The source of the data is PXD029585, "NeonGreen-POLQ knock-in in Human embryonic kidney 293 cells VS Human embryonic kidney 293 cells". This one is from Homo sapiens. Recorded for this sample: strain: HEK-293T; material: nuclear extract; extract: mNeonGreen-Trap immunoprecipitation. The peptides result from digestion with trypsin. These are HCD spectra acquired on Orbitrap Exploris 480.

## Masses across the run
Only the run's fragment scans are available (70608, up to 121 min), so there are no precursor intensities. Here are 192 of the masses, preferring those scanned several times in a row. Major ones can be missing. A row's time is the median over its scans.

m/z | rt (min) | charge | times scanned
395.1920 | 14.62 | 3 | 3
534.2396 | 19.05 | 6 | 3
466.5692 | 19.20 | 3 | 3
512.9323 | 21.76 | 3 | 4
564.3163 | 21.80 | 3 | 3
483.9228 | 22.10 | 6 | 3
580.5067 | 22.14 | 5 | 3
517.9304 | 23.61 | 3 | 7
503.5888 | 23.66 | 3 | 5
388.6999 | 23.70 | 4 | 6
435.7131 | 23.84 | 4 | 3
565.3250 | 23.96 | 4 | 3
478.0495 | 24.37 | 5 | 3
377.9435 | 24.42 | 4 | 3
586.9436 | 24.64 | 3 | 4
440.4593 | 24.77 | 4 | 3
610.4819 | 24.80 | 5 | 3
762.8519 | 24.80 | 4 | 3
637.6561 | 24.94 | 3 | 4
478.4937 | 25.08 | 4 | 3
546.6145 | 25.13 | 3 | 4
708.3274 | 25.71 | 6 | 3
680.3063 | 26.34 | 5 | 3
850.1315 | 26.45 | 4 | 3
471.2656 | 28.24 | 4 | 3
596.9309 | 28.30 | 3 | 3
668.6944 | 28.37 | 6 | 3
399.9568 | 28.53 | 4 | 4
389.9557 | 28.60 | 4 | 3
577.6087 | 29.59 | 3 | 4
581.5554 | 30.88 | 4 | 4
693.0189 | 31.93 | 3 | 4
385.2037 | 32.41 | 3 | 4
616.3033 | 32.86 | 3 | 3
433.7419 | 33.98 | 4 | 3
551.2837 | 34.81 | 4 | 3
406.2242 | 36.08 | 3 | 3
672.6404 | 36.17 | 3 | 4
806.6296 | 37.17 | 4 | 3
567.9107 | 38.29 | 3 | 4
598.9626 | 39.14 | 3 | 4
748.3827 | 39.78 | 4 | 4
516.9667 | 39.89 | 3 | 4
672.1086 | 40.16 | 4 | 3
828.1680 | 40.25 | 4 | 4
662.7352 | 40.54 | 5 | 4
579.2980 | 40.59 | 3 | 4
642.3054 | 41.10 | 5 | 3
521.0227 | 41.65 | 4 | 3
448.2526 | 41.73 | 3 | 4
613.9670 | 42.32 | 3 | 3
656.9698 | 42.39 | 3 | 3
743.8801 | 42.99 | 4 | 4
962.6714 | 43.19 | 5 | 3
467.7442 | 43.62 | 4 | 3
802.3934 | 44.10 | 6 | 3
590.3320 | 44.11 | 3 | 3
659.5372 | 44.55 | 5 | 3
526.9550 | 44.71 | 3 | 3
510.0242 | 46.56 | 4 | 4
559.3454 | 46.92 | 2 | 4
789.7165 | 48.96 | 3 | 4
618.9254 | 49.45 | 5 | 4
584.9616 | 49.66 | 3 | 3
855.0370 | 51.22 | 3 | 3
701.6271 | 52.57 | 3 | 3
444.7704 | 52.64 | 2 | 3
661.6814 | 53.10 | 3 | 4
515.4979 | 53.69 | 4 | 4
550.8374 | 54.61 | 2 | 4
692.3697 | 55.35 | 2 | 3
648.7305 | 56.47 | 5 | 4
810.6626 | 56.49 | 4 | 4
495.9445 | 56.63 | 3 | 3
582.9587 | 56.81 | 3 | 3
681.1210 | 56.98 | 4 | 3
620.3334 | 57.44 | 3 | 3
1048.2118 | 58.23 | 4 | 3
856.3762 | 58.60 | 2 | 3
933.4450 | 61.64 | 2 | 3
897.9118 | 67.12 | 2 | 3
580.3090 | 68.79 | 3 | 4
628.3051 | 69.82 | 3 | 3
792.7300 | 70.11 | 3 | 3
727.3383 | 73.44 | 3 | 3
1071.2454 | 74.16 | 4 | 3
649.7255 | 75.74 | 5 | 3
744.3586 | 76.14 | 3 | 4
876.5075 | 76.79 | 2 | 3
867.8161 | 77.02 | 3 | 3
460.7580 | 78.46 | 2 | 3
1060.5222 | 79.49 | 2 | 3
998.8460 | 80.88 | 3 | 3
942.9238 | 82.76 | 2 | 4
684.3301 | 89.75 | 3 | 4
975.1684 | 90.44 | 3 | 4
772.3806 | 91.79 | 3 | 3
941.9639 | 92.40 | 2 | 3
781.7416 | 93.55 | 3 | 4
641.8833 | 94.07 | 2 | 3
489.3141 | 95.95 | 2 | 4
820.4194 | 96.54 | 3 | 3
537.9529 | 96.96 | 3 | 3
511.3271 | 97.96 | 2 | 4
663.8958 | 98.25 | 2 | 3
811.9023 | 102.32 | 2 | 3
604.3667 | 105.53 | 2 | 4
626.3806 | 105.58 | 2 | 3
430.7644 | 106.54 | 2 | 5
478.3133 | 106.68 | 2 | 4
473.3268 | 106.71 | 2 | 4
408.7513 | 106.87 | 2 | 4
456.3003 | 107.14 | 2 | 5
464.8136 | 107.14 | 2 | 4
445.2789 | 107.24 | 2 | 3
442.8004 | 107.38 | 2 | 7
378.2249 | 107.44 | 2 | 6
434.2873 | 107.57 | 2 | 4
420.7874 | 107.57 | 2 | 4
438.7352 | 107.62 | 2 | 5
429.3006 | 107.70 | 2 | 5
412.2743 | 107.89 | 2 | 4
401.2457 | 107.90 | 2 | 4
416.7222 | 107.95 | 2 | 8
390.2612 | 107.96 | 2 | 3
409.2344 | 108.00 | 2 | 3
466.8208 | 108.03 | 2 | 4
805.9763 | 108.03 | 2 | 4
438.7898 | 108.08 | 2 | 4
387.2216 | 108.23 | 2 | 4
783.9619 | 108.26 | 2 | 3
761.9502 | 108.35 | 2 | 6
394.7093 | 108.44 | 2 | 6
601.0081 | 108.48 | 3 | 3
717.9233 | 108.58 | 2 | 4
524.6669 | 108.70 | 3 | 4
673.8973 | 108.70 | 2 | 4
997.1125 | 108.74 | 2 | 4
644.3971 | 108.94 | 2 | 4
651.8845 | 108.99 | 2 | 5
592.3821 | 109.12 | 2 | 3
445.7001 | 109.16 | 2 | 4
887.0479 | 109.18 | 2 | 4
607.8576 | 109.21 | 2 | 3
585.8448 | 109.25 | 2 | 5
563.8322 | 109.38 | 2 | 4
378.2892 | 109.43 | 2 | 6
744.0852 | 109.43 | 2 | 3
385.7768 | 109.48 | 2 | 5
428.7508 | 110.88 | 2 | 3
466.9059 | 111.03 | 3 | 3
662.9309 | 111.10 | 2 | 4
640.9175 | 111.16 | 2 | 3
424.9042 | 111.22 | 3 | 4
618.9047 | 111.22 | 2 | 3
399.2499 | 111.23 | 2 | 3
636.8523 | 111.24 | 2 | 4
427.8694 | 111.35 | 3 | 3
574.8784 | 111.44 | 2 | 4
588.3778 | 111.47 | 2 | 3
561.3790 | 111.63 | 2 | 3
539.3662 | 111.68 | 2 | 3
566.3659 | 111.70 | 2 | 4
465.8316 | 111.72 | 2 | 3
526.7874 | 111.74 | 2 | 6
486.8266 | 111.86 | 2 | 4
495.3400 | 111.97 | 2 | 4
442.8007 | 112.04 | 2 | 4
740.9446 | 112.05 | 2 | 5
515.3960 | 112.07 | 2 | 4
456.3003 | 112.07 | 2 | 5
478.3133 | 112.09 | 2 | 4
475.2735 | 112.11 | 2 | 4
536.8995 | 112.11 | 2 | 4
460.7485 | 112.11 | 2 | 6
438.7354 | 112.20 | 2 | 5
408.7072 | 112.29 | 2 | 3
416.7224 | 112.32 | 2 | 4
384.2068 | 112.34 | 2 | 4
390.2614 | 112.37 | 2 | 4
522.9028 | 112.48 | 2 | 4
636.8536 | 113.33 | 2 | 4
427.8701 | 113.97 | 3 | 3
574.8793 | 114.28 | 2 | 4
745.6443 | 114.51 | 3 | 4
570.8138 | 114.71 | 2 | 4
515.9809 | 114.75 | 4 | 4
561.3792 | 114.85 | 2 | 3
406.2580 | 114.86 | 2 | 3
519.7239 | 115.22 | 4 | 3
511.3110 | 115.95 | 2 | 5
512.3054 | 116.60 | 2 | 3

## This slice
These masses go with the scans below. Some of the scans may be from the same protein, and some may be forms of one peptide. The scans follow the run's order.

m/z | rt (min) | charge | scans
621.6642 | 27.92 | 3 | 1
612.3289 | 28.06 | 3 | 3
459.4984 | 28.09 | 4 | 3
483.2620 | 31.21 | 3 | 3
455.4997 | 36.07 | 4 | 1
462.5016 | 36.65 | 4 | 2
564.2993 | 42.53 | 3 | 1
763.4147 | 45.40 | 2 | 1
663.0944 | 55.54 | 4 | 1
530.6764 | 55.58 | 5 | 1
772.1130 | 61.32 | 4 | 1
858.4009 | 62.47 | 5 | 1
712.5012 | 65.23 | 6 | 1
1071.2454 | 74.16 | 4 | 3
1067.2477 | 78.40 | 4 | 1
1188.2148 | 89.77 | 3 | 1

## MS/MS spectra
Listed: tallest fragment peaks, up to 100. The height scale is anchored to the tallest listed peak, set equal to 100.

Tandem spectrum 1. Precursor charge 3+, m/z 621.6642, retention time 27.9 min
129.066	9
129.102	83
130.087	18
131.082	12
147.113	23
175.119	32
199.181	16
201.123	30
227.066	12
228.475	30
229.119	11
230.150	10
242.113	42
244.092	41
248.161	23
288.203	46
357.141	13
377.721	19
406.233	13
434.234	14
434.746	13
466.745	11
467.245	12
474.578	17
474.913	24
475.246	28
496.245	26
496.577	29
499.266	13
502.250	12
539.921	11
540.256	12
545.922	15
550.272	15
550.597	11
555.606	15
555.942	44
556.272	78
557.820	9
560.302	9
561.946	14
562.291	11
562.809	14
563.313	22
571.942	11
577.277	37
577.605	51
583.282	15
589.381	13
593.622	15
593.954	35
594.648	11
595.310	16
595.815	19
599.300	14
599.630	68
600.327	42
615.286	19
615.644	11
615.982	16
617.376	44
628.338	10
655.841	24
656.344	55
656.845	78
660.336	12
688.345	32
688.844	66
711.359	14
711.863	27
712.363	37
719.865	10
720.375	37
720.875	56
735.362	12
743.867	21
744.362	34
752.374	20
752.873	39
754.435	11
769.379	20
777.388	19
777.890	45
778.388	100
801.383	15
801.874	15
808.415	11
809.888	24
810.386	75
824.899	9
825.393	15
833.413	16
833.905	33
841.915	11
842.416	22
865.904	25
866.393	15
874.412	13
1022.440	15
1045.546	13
Shortlist: {"RYLAIHGM[+15.9949]ETLKGETK": "90%"}
Labelled peaks: y1 (147.113), y2 (248.161), b5 (617.376), b6 (754.435), b6^2 (377.721), b7^2 (406.233), b14^2 (808.415), y1-18 (129.102), y1-17 (130.087), y2-18 (230.150), y10-64 (1045.546), a5 (589.381), parent-64^3 (600.327)

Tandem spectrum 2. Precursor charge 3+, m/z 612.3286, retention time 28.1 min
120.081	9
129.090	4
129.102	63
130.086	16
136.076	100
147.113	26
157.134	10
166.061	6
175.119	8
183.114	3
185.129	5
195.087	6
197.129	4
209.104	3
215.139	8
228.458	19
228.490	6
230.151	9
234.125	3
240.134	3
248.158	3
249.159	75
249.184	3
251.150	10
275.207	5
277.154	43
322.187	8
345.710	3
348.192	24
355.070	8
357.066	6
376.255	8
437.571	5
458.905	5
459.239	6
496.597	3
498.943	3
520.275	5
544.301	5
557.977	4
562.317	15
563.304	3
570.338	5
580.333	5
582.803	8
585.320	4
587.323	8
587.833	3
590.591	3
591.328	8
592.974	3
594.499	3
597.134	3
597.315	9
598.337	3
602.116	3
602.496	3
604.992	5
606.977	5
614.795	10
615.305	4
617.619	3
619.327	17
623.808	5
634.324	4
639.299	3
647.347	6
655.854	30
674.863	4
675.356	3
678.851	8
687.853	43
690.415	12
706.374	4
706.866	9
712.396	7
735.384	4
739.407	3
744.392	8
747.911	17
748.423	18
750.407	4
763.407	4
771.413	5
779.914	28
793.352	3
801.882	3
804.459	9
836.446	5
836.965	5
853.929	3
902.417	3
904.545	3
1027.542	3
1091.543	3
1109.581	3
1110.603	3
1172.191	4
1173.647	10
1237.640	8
Shortlist: {"YLAIHGM[+15.9949]ETLKGETKK": "99%"}
Labelled peaks: y1 (147.113), y2 (275.207), y3 (376.255), y5 (562.317), y6 (690.415), y6^2 (345.710), y8 (904.545), y11 (1237.640), y11^2 (619.327), y12^2 (687.853), y13^2 (744.392), y13^3 (496.597), y14^2 (779.914), y14^3 (520.275), y15^2 (836.446), y15^3 (557.977), b2 (277.154), b3 (348.192), b5 (598.337), y1-18 (129.102), y1-17 (130.086), y5-18 (544.301), y11-64 (1173.647), y11-64^2 (587.323), y12-64^2 (655.854), y12-18^2 (678.851), y13-64^2 (712.396), y13-18^2 (735.384), y14-64^2 (747.911), y14-17^2 (771.413), y15-64^2 (804.459), a2 (249.159), a5 (570.338), internal LA-28 (157.134), internal LA (185.129), internal HG (195.087), internal TL-18 (197.129), internal TL (215.139), internal TK (230.151), internal IH (251.150), internal AIH (322.187), imm. Y (136.076)

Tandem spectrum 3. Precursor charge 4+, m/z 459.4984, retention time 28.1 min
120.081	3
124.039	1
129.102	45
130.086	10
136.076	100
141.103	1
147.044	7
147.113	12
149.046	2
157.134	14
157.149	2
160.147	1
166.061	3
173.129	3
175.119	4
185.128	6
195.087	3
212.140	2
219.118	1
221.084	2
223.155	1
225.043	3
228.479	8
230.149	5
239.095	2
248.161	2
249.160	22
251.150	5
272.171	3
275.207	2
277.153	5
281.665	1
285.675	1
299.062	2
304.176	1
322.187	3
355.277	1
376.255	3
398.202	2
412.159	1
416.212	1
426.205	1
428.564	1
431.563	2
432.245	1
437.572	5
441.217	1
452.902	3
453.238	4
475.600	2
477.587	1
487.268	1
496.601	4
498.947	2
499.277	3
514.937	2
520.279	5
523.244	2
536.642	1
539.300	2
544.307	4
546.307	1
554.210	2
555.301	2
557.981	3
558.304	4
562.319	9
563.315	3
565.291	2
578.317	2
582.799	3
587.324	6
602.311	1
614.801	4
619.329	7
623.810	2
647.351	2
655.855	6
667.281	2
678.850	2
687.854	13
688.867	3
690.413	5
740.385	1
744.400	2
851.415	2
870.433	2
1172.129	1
Same neutral mass as scan 2, in a different charge state and at about the same time. Recurring here: scan 2's y5, y6, y11^2, y12^2, y13^2, y13^3, y14^3 and y15^3.
Shortlist: {"YLAIHGM[+15.9949]ETLKGETKK": "99%"}
Labelled peaks: y1 (147.113), y2 (275.207), y3 (376.255), y5 (562.319), y5^2 (281.665), y6 (690.413), y11^2 (619.329), y12^2 (687.854), y13^2 (744.400), y13^3 (496.601), y14^3 (520.279), y15^3 (557.981), b2 (277.153), y1-18 (129.102), y1-17 (130.086), y5-18 (544.307), y11-64^2 (587.324), y12-64^2 (655.855), y12-18^2 (678.850), a2 (249.160), internal LA-28 (157.134), internal LA (185.128), internal HG (195.087), internal TK-18 (212.140), internal IH-28 (223.155), internal TK (230.149), internal IH (251.150), internal AIH (322.187), internal KGET (416.212), imm. Y (136.076)

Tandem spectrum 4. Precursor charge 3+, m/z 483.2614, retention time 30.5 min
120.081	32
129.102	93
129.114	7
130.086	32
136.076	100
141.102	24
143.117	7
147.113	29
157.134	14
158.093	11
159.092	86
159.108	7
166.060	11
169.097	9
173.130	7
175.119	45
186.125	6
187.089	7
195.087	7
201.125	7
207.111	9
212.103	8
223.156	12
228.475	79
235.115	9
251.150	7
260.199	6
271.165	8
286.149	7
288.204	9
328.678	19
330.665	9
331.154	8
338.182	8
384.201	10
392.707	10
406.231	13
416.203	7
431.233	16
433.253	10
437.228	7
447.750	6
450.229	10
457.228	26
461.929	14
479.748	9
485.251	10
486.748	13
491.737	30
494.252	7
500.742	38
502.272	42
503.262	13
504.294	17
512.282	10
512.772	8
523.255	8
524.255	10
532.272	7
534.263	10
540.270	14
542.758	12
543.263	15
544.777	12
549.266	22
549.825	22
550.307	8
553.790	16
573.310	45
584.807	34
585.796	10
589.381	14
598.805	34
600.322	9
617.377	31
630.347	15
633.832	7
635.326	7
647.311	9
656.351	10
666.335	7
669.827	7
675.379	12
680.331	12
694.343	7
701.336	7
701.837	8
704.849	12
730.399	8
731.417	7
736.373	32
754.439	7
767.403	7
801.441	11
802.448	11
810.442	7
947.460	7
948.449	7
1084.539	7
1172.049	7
Against scan 1, this peptide measures about 415.21 Da lighter. Shared peaks include that scan's b5, b6, b7^2 and y1.
Shortlist: {"RYLAIHGM[+15.9949]ETLK": "99%"}
Labelled peaks: y1 (147.113), y2 (260.199), y6 (694.343), y7^2 (416.203), b3 (433.253), b4 (504.294), b5 (617.377), b6 (754.439), b7^2 (406.231), b8^2 (479.748), y1-18 (129.102), y1-17 (130.086), y6-64 (630.347), y7-64 (767.403), b10-18^2 (585.796), a1 (129.114), a5 (589.381), parent-64^3 (461.929), imm. Y (136.076)
Another precursor seems to contribute: RRLDDQESPVYAAQQR, 4+, precursor 483.75. Ions: y1 (175.119), y3 (431.233), y4 (502.272), y5 (573.310), b5 (656.351), y6 (736.373)

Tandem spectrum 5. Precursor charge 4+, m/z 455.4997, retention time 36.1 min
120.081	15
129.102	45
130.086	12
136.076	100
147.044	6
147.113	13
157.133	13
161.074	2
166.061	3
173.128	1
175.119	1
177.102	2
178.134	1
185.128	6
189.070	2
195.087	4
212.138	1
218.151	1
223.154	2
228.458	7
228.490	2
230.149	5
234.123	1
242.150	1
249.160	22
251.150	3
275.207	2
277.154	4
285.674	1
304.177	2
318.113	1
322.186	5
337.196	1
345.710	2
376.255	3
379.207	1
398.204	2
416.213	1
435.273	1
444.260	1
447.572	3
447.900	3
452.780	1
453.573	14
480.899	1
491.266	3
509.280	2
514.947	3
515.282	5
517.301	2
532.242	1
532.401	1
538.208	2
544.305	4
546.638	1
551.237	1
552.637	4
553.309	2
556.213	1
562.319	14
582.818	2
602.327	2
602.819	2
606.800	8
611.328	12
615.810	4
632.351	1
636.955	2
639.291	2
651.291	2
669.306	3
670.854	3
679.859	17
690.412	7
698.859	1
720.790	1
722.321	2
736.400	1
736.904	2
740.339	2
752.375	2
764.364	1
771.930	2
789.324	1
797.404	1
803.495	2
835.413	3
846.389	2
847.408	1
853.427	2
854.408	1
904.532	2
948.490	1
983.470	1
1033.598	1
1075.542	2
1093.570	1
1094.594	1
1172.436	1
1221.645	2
Relative to scan 2, this peptide measures about 15.99 Da lighter. Recurring here: scan 2's b2, y1, y2, y3, y5, y6 and y6^2. Shifted by that mass, divided by the ion's charge: scan 2's y11 to 1221.645, y11^2 to 611.328, y12^2 to 679.859, y13^2 to 736.400, y13^3 to 491.266.
Shortlist: {"YLAIHGMETLKGETKK": "99%"}
Labelled peaks: y1 (147.113), y2 (275.207), y3 (376.255), y5 (562.319), y6 (690.412), y6^2 (345.710), y7 (803.495), y8^2 (452.780), y9 (1033.598), y9^2 (517.301), y10^2 (582.818), y11 (1221.645), y11^2 (611.328), y12^2 (679.859), y12^3 (453.573), y13^2 (736.400), y13^3 (491.266), y14^3 (514.947), y15^3 (552.637), b2 (277.154), y1-18 (129.102), y1-17 (130.086), y5-18 (544.305), y6-17^2 (337.196), y8-17^2 (444.260), y11-18^2 (602.327), y11-17^2 (602.819), y12-18^2 (670.854), a2 (249.160), internal LA-28 (157.133), internal GM-28 (161.074), internal LA (185.128), internal GM (189.070), internal HG (195.087), internal TK-18 (212.138), internal IH-28 (223.154), internal TK (230.149), internal IH (251.150), internal GME (318.113), internal AIH (322.186), internal AIHG (379.207), internal KGET (416.213), internal LAIH (435.273), imm. Y (136.076), y14^3 M+1 (515.282), y13^2 M+1 (736.904)

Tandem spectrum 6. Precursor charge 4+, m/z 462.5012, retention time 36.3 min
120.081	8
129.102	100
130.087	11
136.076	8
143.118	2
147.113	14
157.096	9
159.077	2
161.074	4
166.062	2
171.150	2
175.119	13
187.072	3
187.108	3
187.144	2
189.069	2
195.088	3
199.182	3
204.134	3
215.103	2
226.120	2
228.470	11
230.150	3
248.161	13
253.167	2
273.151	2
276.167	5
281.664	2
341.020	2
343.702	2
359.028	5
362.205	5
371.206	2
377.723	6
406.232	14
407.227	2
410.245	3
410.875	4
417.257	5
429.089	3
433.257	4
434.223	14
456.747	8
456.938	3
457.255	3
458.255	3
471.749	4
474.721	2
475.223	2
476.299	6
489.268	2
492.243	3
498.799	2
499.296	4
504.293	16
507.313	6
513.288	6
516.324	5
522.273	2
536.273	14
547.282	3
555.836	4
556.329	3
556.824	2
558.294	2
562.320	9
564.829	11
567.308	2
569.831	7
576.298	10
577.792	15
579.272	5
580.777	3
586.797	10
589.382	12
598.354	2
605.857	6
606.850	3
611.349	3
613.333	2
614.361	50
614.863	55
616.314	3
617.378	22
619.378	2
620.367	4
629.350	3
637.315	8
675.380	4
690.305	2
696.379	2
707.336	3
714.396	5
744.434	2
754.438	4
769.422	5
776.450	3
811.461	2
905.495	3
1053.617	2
Relative to scan 1, this peptide measures about 16.00 Da lighter. The peaks in common include scan 1's b5, b6, b6^2, b7^2, y1 and y2.
Shortlist: {"RYLAIHGMETLKGETK": "99%"}
Labelled peaks: y1 (147.113), y2 (248.161), y4 (434.223), y5 (562.320), y5^2 (281.664), y7 (776.450), y8 (905.495), y10^2 (547.282), y11^3 (410.875), b3 (433.257), b4 (504.293), b5 (617.378), b6 (754.438), b6^2 (377.723), b7 (811.461), b7^2 (406.232), b8^2 (471.749), b9^2 (536.273), b10^2 (586.797), y1-18 (129.102), y1-17 (130.087), y2-18 (230.150), y5-17^2 (273.151), b10-18^2 (577.792), a4 (476.299), a5 (589.382), internal METL (475.223), imm. Y (136.076)
Another precursor seems to contribute: GVVDRLEVVNKR, 3+, precursor 461.94. Ions: b2 (157.096), y1 (175.119), y3 (417.257), y4 (516.324), y6 (744.434), b7 (769.422)

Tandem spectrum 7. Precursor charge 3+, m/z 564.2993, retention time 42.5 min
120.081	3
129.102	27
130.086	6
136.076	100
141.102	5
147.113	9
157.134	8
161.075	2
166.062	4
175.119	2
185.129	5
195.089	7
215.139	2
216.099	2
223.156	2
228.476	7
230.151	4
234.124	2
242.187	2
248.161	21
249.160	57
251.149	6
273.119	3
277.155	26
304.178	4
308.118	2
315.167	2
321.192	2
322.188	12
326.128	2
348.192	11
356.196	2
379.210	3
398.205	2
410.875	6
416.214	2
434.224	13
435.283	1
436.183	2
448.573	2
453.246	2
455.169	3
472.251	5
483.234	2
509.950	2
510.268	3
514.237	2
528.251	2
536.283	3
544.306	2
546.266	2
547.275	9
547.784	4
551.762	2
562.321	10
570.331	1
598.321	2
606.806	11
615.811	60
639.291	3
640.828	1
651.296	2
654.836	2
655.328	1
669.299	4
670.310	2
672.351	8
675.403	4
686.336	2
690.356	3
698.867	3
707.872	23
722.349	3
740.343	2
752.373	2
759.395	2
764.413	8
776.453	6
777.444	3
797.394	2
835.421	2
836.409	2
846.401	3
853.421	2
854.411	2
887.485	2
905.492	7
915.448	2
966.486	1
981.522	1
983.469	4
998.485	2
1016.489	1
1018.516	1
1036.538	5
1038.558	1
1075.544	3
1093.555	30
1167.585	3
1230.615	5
Compared with scan 5, the neutral mass is about 128.09 Da lighter. Shared peaks include scan 5's b2 and y1. Shifted by that mass: that scan's y3 to 248.161 (y2 here), y5 to 434.224 (y4 here), y6 to 562.321 (y5 here), y7 to 675.403 (y6 here), y9 to 905.492 (y8 here).
Shortlist: {"YLAIHGMETLKGETK": "99%"}
Labelled peaks: y1 (147.113), y2 (248.161), y4 (434.224), y5 (562.321), y6 (675.403), y7 (776.453), y8 (905.492), y8^2 (453.246), y9 (1036.538), y10 (1093.555), y10^2 (547.275), y11 (1230.615), y11^2 (615.811), y12^2 (672.351), y12^3 (448.573), y13^2 (707.872), y13^3 (472.251), y14^2 (764.413), b2 (277.155), b3 (348.192), b8 (915.448), b9 (1016.489), y1-18 (129.102), y1-17 (130.086), y2-18 (230.151), y4-18 (416.214), y5-18 (544.306), y8-18 (887.485), y9-18 (1018.516), y10-18 (1075.544), y11-18^2 (606.806), y13-18^2 (698.867), b9-18 (998.485), a2 (249.160), internal LA-28 (157.134), internal LA (185.129), internal HG (195.089), internal TL (215.139), internal IH-28 (223.156), internal LK (242.187), internal IH (251.149), internal KGE (315.167), internal AIH (322.188), internal HGM (326.128), internal AIHG (379.210), internal HGME (455.169), imm. Y (136.076)

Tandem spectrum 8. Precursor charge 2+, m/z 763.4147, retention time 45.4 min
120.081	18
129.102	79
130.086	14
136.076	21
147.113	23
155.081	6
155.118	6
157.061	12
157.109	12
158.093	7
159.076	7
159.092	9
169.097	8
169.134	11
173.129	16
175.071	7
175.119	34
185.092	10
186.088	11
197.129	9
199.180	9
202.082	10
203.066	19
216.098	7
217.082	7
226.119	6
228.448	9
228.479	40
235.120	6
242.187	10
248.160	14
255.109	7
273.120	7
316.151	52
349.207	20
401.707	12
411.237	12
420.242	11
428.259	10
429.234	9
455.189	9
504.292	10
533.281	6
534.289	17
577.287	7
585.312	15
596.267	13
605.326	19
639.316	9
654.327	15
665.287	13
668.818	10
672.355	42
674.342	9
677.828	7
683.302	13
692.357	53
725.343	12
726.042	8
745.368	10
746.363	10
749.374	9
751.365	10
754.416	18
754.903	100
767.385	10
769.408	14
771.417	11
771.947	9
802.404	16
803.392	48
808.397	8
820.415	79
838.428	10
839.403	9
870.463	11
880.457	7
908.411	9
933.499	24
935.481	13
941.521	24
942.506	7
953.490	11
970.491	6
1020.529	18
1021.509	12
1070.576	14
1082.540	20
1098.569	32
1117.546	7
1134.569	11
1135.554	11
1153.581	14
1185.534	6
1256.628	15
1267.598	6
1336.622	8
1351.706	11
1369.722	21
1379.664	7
Shortlist: {"RLWEAVSGAQPVGR": "99%"}
Labelled peaks: y1 (175.119), y4 (428.259), y8 (771.417), y9 (870.463), y10 (941.521), y11 (1070.576), y12 (1256.628), y13 (1369.722), b4 (585.312), b9 (970.491), b10 (1098.569), b13 (1351.706), y1-18 (157.109), y1-17 (158.093), y4-17 (411.237), b5-17 (639.316), b9-17 (953.490), parent-18^2 (754.416), parent-17^2 (754.903), internal SGA (216.098), imm. W (159.092)
Another precursor seems to contribute: SDILKDPPSEANSIQSANATTK, 3+, precursor 763.05. Ions: y1 (147.113), b2 (203.066), y2 (248.160), b3 (316.151), y3 (349.207), y4 (420.242), b4 (429.234), y5 (534.289), y6 (605.326), b6 (672.355), y7 (692.357), b7 (769.408), y8 (820.415), y9 (933.499), y10 (1020.529), b10 (1082.540), y11 (1134.569)

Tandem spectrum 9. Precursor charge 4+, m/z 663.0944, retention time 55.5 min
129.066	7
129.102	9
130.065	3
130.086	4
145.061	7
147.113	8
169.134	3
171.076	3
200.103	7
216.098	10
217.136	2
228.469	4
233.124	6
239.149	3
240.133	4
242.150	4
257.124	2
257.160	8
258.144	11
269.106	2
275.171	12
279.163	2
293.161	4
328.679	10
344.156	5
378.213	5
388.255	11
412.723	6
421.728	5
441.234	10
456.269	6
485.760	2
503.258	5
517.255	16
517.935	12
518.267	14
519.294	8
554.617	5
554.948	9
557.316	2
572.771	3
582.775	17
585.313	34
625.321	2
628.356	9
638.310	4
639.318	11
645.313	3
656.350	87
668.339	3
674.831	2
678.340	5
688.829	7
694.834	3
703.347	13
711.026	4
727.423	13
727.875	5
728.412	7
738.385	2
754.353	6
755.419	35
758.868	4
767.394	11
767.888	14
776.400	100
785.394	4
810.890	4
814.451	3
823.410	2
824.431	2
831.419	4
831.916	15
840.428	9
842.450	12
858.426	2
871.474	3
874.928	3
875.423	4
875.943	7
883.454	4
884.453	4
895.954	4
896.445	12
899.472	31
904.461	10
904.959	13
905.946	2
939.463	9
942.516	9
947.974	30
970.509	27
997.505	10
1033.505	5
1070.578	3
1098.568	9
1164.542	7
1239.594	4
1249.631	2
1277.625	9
Relative to scan 8, this peptide measures about 1123.53 Da heavier. The peaks in common include scan 8's b4, b9 and b10.
Shortlist: {"RLWEAVSGAQPVGREEVEHMIQK": "99%"}
Labelled peaks: y1 (147.113), y2 (275.171), y3 (388.255), y4 (519.294), y6 (785.394), y11^2 (678.340), y12^2 (727.875), y13^2 (776.400), y13^3 (517.935), y14^2 (840.428), y15^2 (875.943), y16^2 (904.461), y17^2 (947.974), b3 (456.269), b4 (585.313), b4^2 (293.161), b5 (656.350), b5^2 (328.679), b6 (755.419), b6^2 (378.213), b7 (842.450), b7^2 (421.728), b8 (899.472), b9 (970.509), b9^2 (485.760), b10 (1098.568), b16^2 (883.454), b18^2 (997.505), b19^3 (711.026), y1-18 (129.102), y1-17 (130.086), y2-18 (257.160), y2-17 (258.144), y13-17^2 (767.888), y14-18^2 (831.419), y14-17^2 (831.916), y17-17^2 (939.463), b5-17 (639.318), b6-17 (738.385), b7-18^2 (412.723), b8-18^2 (441.234), a4 (557.316), a5 (628.356), a6 (727.423), a7 (814.451), a8 (871.474), a9 (942.516), a10 (1070.578), internal GA (129.066), internal SG (145.061), internal AQ (200.103), internal SGA (216.098), internal IQ (242.150), internal GAQ (257.124), internal HM (269.106), internal SGAQ (344.156), internal PVGREE (668.339), y13^3 M+1 (518.267), y16^2 M+1 (904.959)

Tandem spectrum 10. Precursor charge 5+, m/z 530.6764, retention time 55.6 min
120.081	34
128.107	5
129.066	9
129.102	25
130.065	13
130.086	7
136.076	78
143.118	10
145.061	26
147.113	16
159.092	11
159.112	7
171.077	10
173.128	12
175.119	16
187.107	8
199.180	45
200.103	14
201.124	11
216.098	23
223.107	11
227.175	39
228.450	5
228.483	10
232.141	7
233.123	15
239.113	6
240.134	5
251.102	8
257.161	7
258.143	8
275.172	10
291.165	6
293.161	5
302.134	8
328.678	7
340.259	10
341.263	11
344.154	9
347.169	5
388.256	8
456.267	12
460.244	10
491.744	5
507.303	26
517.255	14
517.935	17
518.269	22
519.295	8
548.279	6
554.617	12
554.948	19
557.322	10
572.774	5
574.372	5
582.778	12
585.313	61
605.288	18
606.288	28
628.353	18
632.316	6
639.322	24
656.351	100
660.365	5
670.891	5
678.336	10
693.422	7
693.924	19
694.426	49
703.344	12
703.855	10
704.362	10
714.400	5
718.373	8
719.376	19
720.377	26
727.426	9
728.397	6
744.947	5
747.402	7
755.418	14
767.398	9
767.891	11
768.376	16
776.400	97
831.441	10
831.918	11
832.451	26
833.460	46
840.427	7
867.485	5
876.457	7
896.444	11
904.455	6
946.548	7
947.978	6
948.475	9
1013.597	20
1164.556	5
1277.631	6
The same neutral mass as scan 9, in a different charge state and at about the same time. The peaks in common include scan 9's y3, y4, y11^2, y13^2, y13^3, y14^2, y16^2 and y17^2.
Shortlist: {"RLWEAVSGAQPVGREEVEHMIQK": "95%"}
Labelled peaks: y1 (147.113), y2 (275.172), y3 (388.256), y4 (519.295), y11^2 (678.336), y13^2 (776.400), y13^3 (517.935), y14^2 (840.427), y16^2 (904.455), y17^2 (947.978), y17^3 (632.316), b3 (456.267), b4 (585.313), b4^2 (293.161), b5 (656.351), b5^2 (328.678), b6 (755.418), y1-18 (129.102), y1-17 (130.086), y2-18 (257.161), y2-17 (258.143), y6-17 (768.376), y13-17^2 (767.891), y14-17^2 (831.918), b5-17 (639.322), a4 (557.322), a5 (628.353), a6 (727.426), internal SGA (216.098), internal SGAQ (344.154), imm. W (159.092), y13^3 M+1 (518.269), y17^2 M+1 (948.475)

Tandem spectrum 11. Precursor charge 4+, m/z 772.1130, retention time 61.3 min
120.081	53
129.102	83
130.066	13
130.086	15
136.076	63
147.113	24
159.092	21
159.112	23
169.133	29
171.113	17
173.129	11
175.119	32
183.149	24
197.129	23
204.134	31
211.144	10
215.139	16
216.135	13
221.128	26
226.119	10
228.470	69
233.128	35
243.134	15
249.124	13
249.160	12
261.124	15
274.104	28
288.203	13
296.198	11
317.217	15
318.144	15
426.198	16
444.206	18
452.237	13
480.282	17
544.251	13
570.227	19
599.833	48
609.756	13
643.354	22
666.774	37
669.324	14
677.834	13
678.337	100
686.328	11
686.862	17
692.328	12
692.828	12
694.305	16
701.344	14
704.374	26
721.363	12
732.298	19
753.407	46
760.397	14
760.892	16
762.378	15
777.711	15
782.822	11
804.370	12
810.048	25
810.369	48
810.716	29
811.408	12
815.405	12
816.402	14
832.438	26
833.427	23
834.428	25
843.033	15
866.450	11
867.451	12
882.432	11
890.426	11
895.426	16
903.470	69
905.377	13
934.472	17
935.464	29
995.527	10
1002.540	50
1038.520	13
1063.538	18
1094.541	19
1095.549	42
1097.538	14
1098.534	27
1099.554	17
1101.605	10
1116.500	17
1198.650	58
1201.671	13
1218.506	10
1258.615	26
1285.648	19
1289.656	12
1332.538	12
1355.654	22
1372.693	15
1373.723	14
Shortlist: {"SKDKNQCCPICNMTFSSPVVAQSHYLGK": "99%"}
Labelled peaks: y1 (147.113), y2 (204.134), y3 (317.217), y3^2 (159.112), y4 (480.282), y6 (704.374), y7 (832.438), y8 (903.470), y8^2 (452.237), y9 (1002.540), y10 (1101.605), y11 (1198.650), y11^2 (599.833), y12^2 (643.354), y13^2 (686.862), y14^2 (760.397), b2 (216.135), b6 (701.344), b7 (804.370), y1-18 (129.102), y1-17 (130.086), y7-17 (815.405), y16-18^2 (867.451), b4-18^2 (221.128), internal PVV (296.198), imm. F (120.081), imm. Y (136.076), y14^2 M+1 (760.892)

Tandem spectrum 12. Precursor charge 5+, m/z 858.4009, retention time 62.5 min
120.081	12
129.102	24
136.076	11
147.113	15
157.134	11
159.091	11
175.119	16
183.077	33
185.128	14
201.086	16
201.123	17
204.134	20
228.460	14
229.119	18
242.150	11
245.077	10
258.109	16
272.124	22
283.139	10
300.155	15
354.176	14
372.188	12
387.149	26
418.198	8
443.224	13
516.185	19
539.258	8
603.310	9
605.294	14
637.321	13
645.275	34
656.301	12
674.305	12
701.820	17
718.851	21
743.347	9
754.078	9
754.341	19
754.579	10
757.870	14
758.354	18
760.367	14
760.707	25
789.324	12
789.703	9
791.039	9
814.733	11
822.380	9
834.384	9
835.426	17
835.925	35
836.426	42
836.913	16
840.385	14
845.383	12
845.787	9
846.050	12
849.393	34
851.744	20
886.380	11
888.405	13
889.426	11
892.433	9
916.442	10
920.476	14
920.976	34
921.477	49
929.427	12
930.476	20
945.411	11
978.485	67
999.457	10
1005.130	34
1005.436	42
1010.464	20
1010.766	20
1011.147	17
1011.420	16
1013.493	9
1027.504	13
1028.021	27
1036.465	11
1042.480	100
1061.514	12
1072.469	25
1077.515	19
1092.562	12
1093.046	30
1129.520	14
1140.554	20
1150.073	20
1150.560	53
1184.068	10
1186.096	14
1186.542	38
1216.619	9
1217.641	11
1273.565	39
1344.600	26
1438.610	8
Shortlist: {"VEALHQNREMIDPDKFCSLCHATFNDPVM[+15.9949]AQQHYVGK": "90%"}
Labelled peaks: y1 (147.113), y2 (204.134), y8 (930.476), y9 (1077.515), y9^2 (539.258), y11^2 (637.321), b2 (229.119), b3 (300.155), b12^2 (718.851), b24^3 (929.427), b31^3 (1186.542), y1-18 (129.102), y13-17^2 (743.347), a2 (201.123), imm. F (120.081), imm. Y (136.076)

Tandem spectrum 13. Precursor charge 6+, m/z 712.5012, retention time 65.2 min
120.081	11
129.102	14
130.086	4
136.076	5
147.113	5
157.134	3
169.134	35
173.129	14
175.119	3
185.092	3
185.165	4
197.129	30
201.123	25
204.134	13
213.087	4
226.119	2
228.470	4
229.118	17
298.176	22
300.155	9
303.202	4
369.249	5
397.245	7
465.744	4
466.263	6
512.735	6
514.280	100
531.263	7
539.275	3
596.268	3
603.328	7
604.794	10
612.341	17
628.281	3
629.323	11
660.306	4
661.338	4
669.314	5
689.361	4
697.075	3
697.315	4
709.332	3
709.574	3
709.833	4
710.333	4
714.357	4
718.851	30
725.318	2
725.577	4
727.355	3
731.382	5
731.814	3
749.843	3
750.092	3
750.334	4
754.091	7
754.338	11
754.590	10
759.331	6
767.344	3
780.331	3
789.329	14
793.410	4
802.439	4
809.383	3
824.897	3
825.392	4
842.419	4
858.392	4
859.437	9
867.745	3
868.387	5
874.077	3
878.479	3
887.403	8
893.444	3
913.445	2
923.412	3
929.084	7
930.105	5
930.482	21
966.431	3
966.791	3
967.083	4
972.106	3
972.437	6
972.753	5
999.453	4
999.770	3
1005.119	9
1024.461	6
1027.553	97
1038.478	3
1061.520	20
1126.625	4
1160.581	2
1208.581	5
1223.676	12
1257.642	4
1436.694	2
Shortlist: no confident match

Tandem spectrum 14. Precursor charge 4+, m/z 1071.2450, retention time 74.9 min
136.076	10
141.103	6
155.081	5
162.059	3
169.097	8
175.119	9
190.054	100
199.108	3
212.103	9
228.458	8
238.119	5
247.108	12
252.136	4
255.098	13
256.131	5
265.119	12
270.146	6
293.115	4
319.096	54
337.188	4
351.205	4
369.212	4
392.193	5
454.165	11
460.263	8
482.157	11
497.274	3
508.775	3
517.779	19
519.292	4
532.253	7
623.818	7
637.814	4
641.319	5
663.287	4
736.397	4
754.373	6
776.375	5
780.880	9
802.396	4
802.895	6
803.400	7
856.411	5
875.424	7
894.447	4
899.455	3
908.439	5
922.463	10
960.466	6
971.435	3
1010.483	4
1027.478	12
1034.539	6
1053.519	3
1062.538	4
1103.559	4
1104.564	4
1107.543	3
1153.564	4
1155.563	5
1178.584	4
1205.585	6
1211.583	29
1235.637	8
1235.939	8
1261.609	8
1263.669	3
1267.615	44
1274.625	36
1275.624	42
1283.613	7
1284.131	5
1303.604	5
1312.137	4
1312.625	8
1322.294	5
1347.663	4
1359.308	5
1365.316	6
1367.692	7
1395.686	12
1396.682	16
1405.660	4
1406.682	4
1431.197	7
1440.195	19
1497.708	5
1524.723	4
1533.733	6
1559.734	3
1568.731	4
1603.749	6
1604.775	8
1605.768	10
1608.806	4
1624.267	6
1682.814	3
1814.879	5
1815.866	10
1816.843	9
Shortlist: {"[+42.0106]-M[+15.9949]EYPAPATVQAADGGAAGPYSSSELLEGQEPDGVRFDRER": "90%"}
Labelled peaks: y1 (175.119), y3 (460.263), y8 (1034.539), y8^2 (517.779), y10^2 (623.818), y13^2 (780.880), y20^2 (1153.564), y22^2 (1283.613), y23^2 (1312.137), y24^2 (1347.663), y27^2 (1440.195), y27^3 (960.466), y28^2 (1497.708), y30^2 (1568.731), y33^3 (1155.563), y35^2 (1816.843), y35^3 (1211.583), y37^3 (1267.615), b1 (190.054), b2 (319.096), b3 (482.157), y8-18^2 (508.775), y22-18^2 (1274.625), y23-17^2 (1303.604), y27-18^2 (1431.197), y29-17^2 (1524.723), y30-18^2 (1559.734), y31-17^2 (1624.267), b2-64 (255.098), a1 (162.059), a3 (454.165), internal PA-28 (141.103), internal GP (155.081), internal PA (169.097), internal PAT-18 (252.136), internal EY-28 (265.119), internal PAT (270.146), internal EY (293.115), internal PAPA (337.188), internal PATV (369.212), internal PATVQ (497.274), imm. Y (136.076)

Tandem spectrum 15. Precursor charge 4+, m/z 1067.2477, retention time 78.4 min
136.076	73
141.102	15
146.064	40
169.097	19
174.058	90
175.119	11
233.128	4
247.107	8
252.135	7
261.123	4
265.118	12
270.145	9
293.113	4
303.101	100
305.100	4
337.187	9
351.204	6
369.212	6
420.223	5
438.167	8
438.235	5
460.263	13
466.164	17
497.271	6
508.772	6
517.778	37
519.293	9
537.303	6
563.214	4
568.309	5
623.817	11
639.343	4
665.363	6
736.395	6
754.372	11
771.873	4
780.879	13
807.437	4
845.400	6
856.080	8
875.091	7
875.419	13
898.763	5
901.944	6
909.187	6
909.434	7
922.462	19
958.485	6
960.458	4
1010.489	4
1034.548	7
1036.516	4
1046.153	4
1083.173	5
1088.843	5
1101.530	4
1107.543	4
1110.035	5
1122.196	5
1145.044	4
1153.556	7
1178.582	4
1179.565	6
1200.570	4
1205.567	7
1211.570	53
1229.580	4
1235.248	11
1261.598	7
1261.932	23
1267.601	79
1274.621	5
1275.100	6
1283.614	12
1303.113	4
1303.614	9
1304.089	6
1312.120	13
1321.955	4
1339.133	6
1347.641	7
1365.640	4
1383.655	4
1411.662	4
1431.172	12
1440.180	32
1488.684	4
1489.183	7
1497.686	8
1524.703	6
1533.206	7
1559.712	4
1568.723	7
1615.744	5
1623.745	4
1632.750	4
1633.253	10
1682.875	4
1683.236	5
Against scan 14, this peptide measures about 15.99 Da lighter. Shared peaks include scan 14's y23^2, y24^2, y27^2, y27^3, y28^2, y30^2, y35^3 and y37^3. Shifted by that mass: scan 14's b1 to 174.058, b2 to 303.101, b3 to 466.164.
Shortlist: {"[+42.0106]-MEYPAPATVQAADGGAAGPYSSSELLEGQEPDGVRFDRER": "99%"}
Labelled peaks: y1 (175.119), y3 (460.263), y8 (1034.548), y8^2 (517.778), y10^2 (623.817), y13^2 (780.879), y14^2 (845.400), y15^2 (901.944), y16^2 (958.485), y19^2 (1110.035), y20^2 (1153.556), y22^2 (1283.614), y22^3 (856.080), y23^2 (1312.120), y23^3 (875.091), y24^2 (1347.641), y24^3 (898.763), y26^2 (1411.662), y27^2 (1440.180), y27^3 (960.458), y28^2 (1497.686), y29^2 (1533.206), y30^2 (1568.723), y30^3 (1046.153), y31^2 (1632.750), y31^3 (1088.843), y35^3 (1211.570), y36^3 (1235.248), y37^3 (1267.601), y38^3 (1321.955), b1 (174.058), b2 (303.101), b3 (466.164), b4 (563.214), y8-18^2 (508.772), y13-18^2 (771.873), y19-17^2 (1101.530), y20-17^2 (1145.044), y22-18^2 (1274.621), y22-17^2 (1275.100), y23-18^2 (1303.113), y23-17^2 (1303.614), y24-17^2 (1339.133), y27-18^2 (1431.172), y28-18^2 (1488.684), y28-17^2 (1489.183), y29-17^2 (1524.703), y30-18^2 (1559.712), y31-18^2 (1623.745), a1 (146.064), a3 (438.167), internal PA-28 (141.102), internal PA (169.097), internal YP-28 (233.128), internal PAT-18 (252.135), internal YP (261.123), internal EY-28 (265.118), internal PAT (270.145), internal EY (293.113), internal PAPA (337.187), internal PATV (369.212), internal PAPAT (438.235), internal PATVQ (497.271), internal PAPATV (537.303), internal PATVQA (568.309), imm. Y (136.076), y23^3 M+1 (875.419), y31^2 M+1 (1633.253)

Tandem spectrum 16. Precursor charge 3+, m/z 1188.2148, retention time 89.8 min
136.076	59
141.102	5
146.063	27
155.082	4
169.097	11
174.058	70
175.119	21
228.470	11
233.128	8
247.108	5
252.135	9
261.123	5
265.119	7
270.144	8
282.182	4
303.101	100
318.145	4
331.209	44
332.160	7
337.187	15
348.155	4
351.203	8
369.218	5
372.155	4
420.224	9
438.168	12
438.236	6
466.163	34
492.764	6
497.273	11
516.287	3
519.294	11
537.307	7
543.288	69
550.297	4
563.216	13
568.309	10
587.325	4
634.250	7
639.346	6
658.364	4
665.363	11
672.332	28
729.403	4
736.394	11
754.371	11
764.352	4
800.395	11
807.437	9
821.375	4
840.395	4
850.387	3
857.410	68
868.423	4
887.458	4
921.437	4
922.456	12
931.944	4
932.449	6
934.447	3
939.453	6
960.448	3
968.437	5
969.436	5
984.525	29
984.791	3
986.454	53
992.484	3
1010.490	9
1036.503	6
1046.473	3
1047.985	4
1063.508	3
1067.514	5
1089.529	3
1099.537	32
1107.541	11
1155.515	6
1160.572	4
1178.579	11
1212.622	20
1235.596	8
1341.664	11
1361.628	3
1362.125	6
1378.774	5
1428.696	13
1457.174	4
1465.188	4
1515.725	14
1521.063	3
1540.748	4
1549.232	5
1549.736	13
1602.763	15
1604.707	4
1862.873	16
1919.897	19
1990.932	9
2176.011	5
Relative to scan 15, this peptide measures about 703.34 Da lighter. The peaks in common include scan 15's b1, b2, b3, b4 and y1. Moved by the same mass, divided by the ion's charge: scan 15's y8 to 331.209 (y3 here), y22^2 to 931.944 (y17^2 here), y23^2 to 960.448 (y18^2 here).
Shortlist: {"[+42.0106]-MEYPAPATVQAADGGAAGPYSSSELLEGQEPDGVR": "99%"}
Labelled peaks: y1 (175.119), y3 (331.209), y5 (543.288), y6 (672.332), y7 (800.395), y8 (857.410), y9 (986.454), y10 (1099.537), y11 (1212.622), y12 (1341.664), y13 (1428.696), y14 (1515.725), y15 (1602.763), y17 (1862.873), y17^2 (931.944), y18 (1919.897), y18^2 (960.448), y19 (1990.932), y22 (2176.011), y30^2 (1465.188), y32^2 (1549.232), b1 (174.058), b2 (303.101), b3 (466.163), b4 (563.216), b5 (634.250), y9-18 (968.437), a1 (146.063), a3 (438.168), internal PA-28 (141.102), internal GP (155.082), internal PA (169.097), internal YP-28 (233.128), internal PAT-18 (252.135), internal YP (261.123), internal PAT (270.144), internal GPY (318.145), internal YPA (332.160), internal PAPA (337.187), internal PYS (348.155), internal PAPAT (438.236), internal PATVQ (497.273), internal PAPATV (537.307), internal PATVQA (568.309), imm. Y (136.076), y17^2 M+1 (932.449), y9-18 M+1 (969.436), y32^2 M+1 (1549.736)

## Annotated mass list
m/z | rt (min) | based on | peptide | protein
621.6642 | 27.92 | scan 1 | RYLAIHGM[+15.9949]ETLKGETK | ZNF346
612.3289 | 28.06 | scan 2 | YLAIHGM[+15.9949]ETLKGETKK | ZNF346
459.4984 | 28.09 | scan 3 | YLAIHGM[+15.9949]ETLKGETKK | ZNF346
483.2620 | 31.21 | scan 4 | RYLAIHGM[+15.9949]ETLK | ZNF346
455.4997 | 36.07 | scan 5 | YLAIHGMETLKGETKK | ZNF346
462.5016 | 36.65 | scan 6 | RYLAIHGMETLKGETK | ZNF346
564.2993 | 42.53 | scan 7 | YLAIHGMETLKGETK | ZNF346
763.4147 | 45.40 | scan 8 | RLWEAVSGAQPVGR | ZNF346
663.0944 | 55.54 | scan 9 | RLWEAVSGAQPVGREEVEHMIQK | ZNF346
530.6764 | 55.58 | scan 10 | RLWEAVSGAQPVGREEVEHMIQK | ZNF346
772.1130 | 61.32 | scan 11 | SKDKNQCCPICNMTFSSPVVAQSHYLGK | ZNF346
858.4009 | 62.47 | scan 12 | VEALHQNREMIDPDKFCSLCHATFNDPVM[+15.9949]AQQHYVGK | ZNF346
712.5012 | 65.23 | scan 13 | unassigned | -
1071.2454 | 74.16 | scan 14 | [+42.0106]-M[+15.9949]EYPAPATVQAADGGAAGPYSSSELLEGQEPDGVRFDRER | ZNF346
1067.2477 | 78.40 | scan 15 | [+42.0106]-MEYPAPATVQAADGGAAGPYSSSELLEGQEPDGVRFDRER | ZNF346
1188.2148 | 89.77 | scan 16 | [+42.0106]-MEYPAPATVQAADGGAAGPYSSSELLEGQEPDGVR | ZNF346

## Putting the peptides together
- Scans 1, 2, 3, 4, 5, 6, 7, 8, 9, 10, 11, 12, 14, 15 and 16: 10 peptides of Zinc finger protein 346 (ZNF346, Q9UL40). These scans cover residues 1-40, 43-65, 103-119, 129-156 and 171-207 of its 294 residues.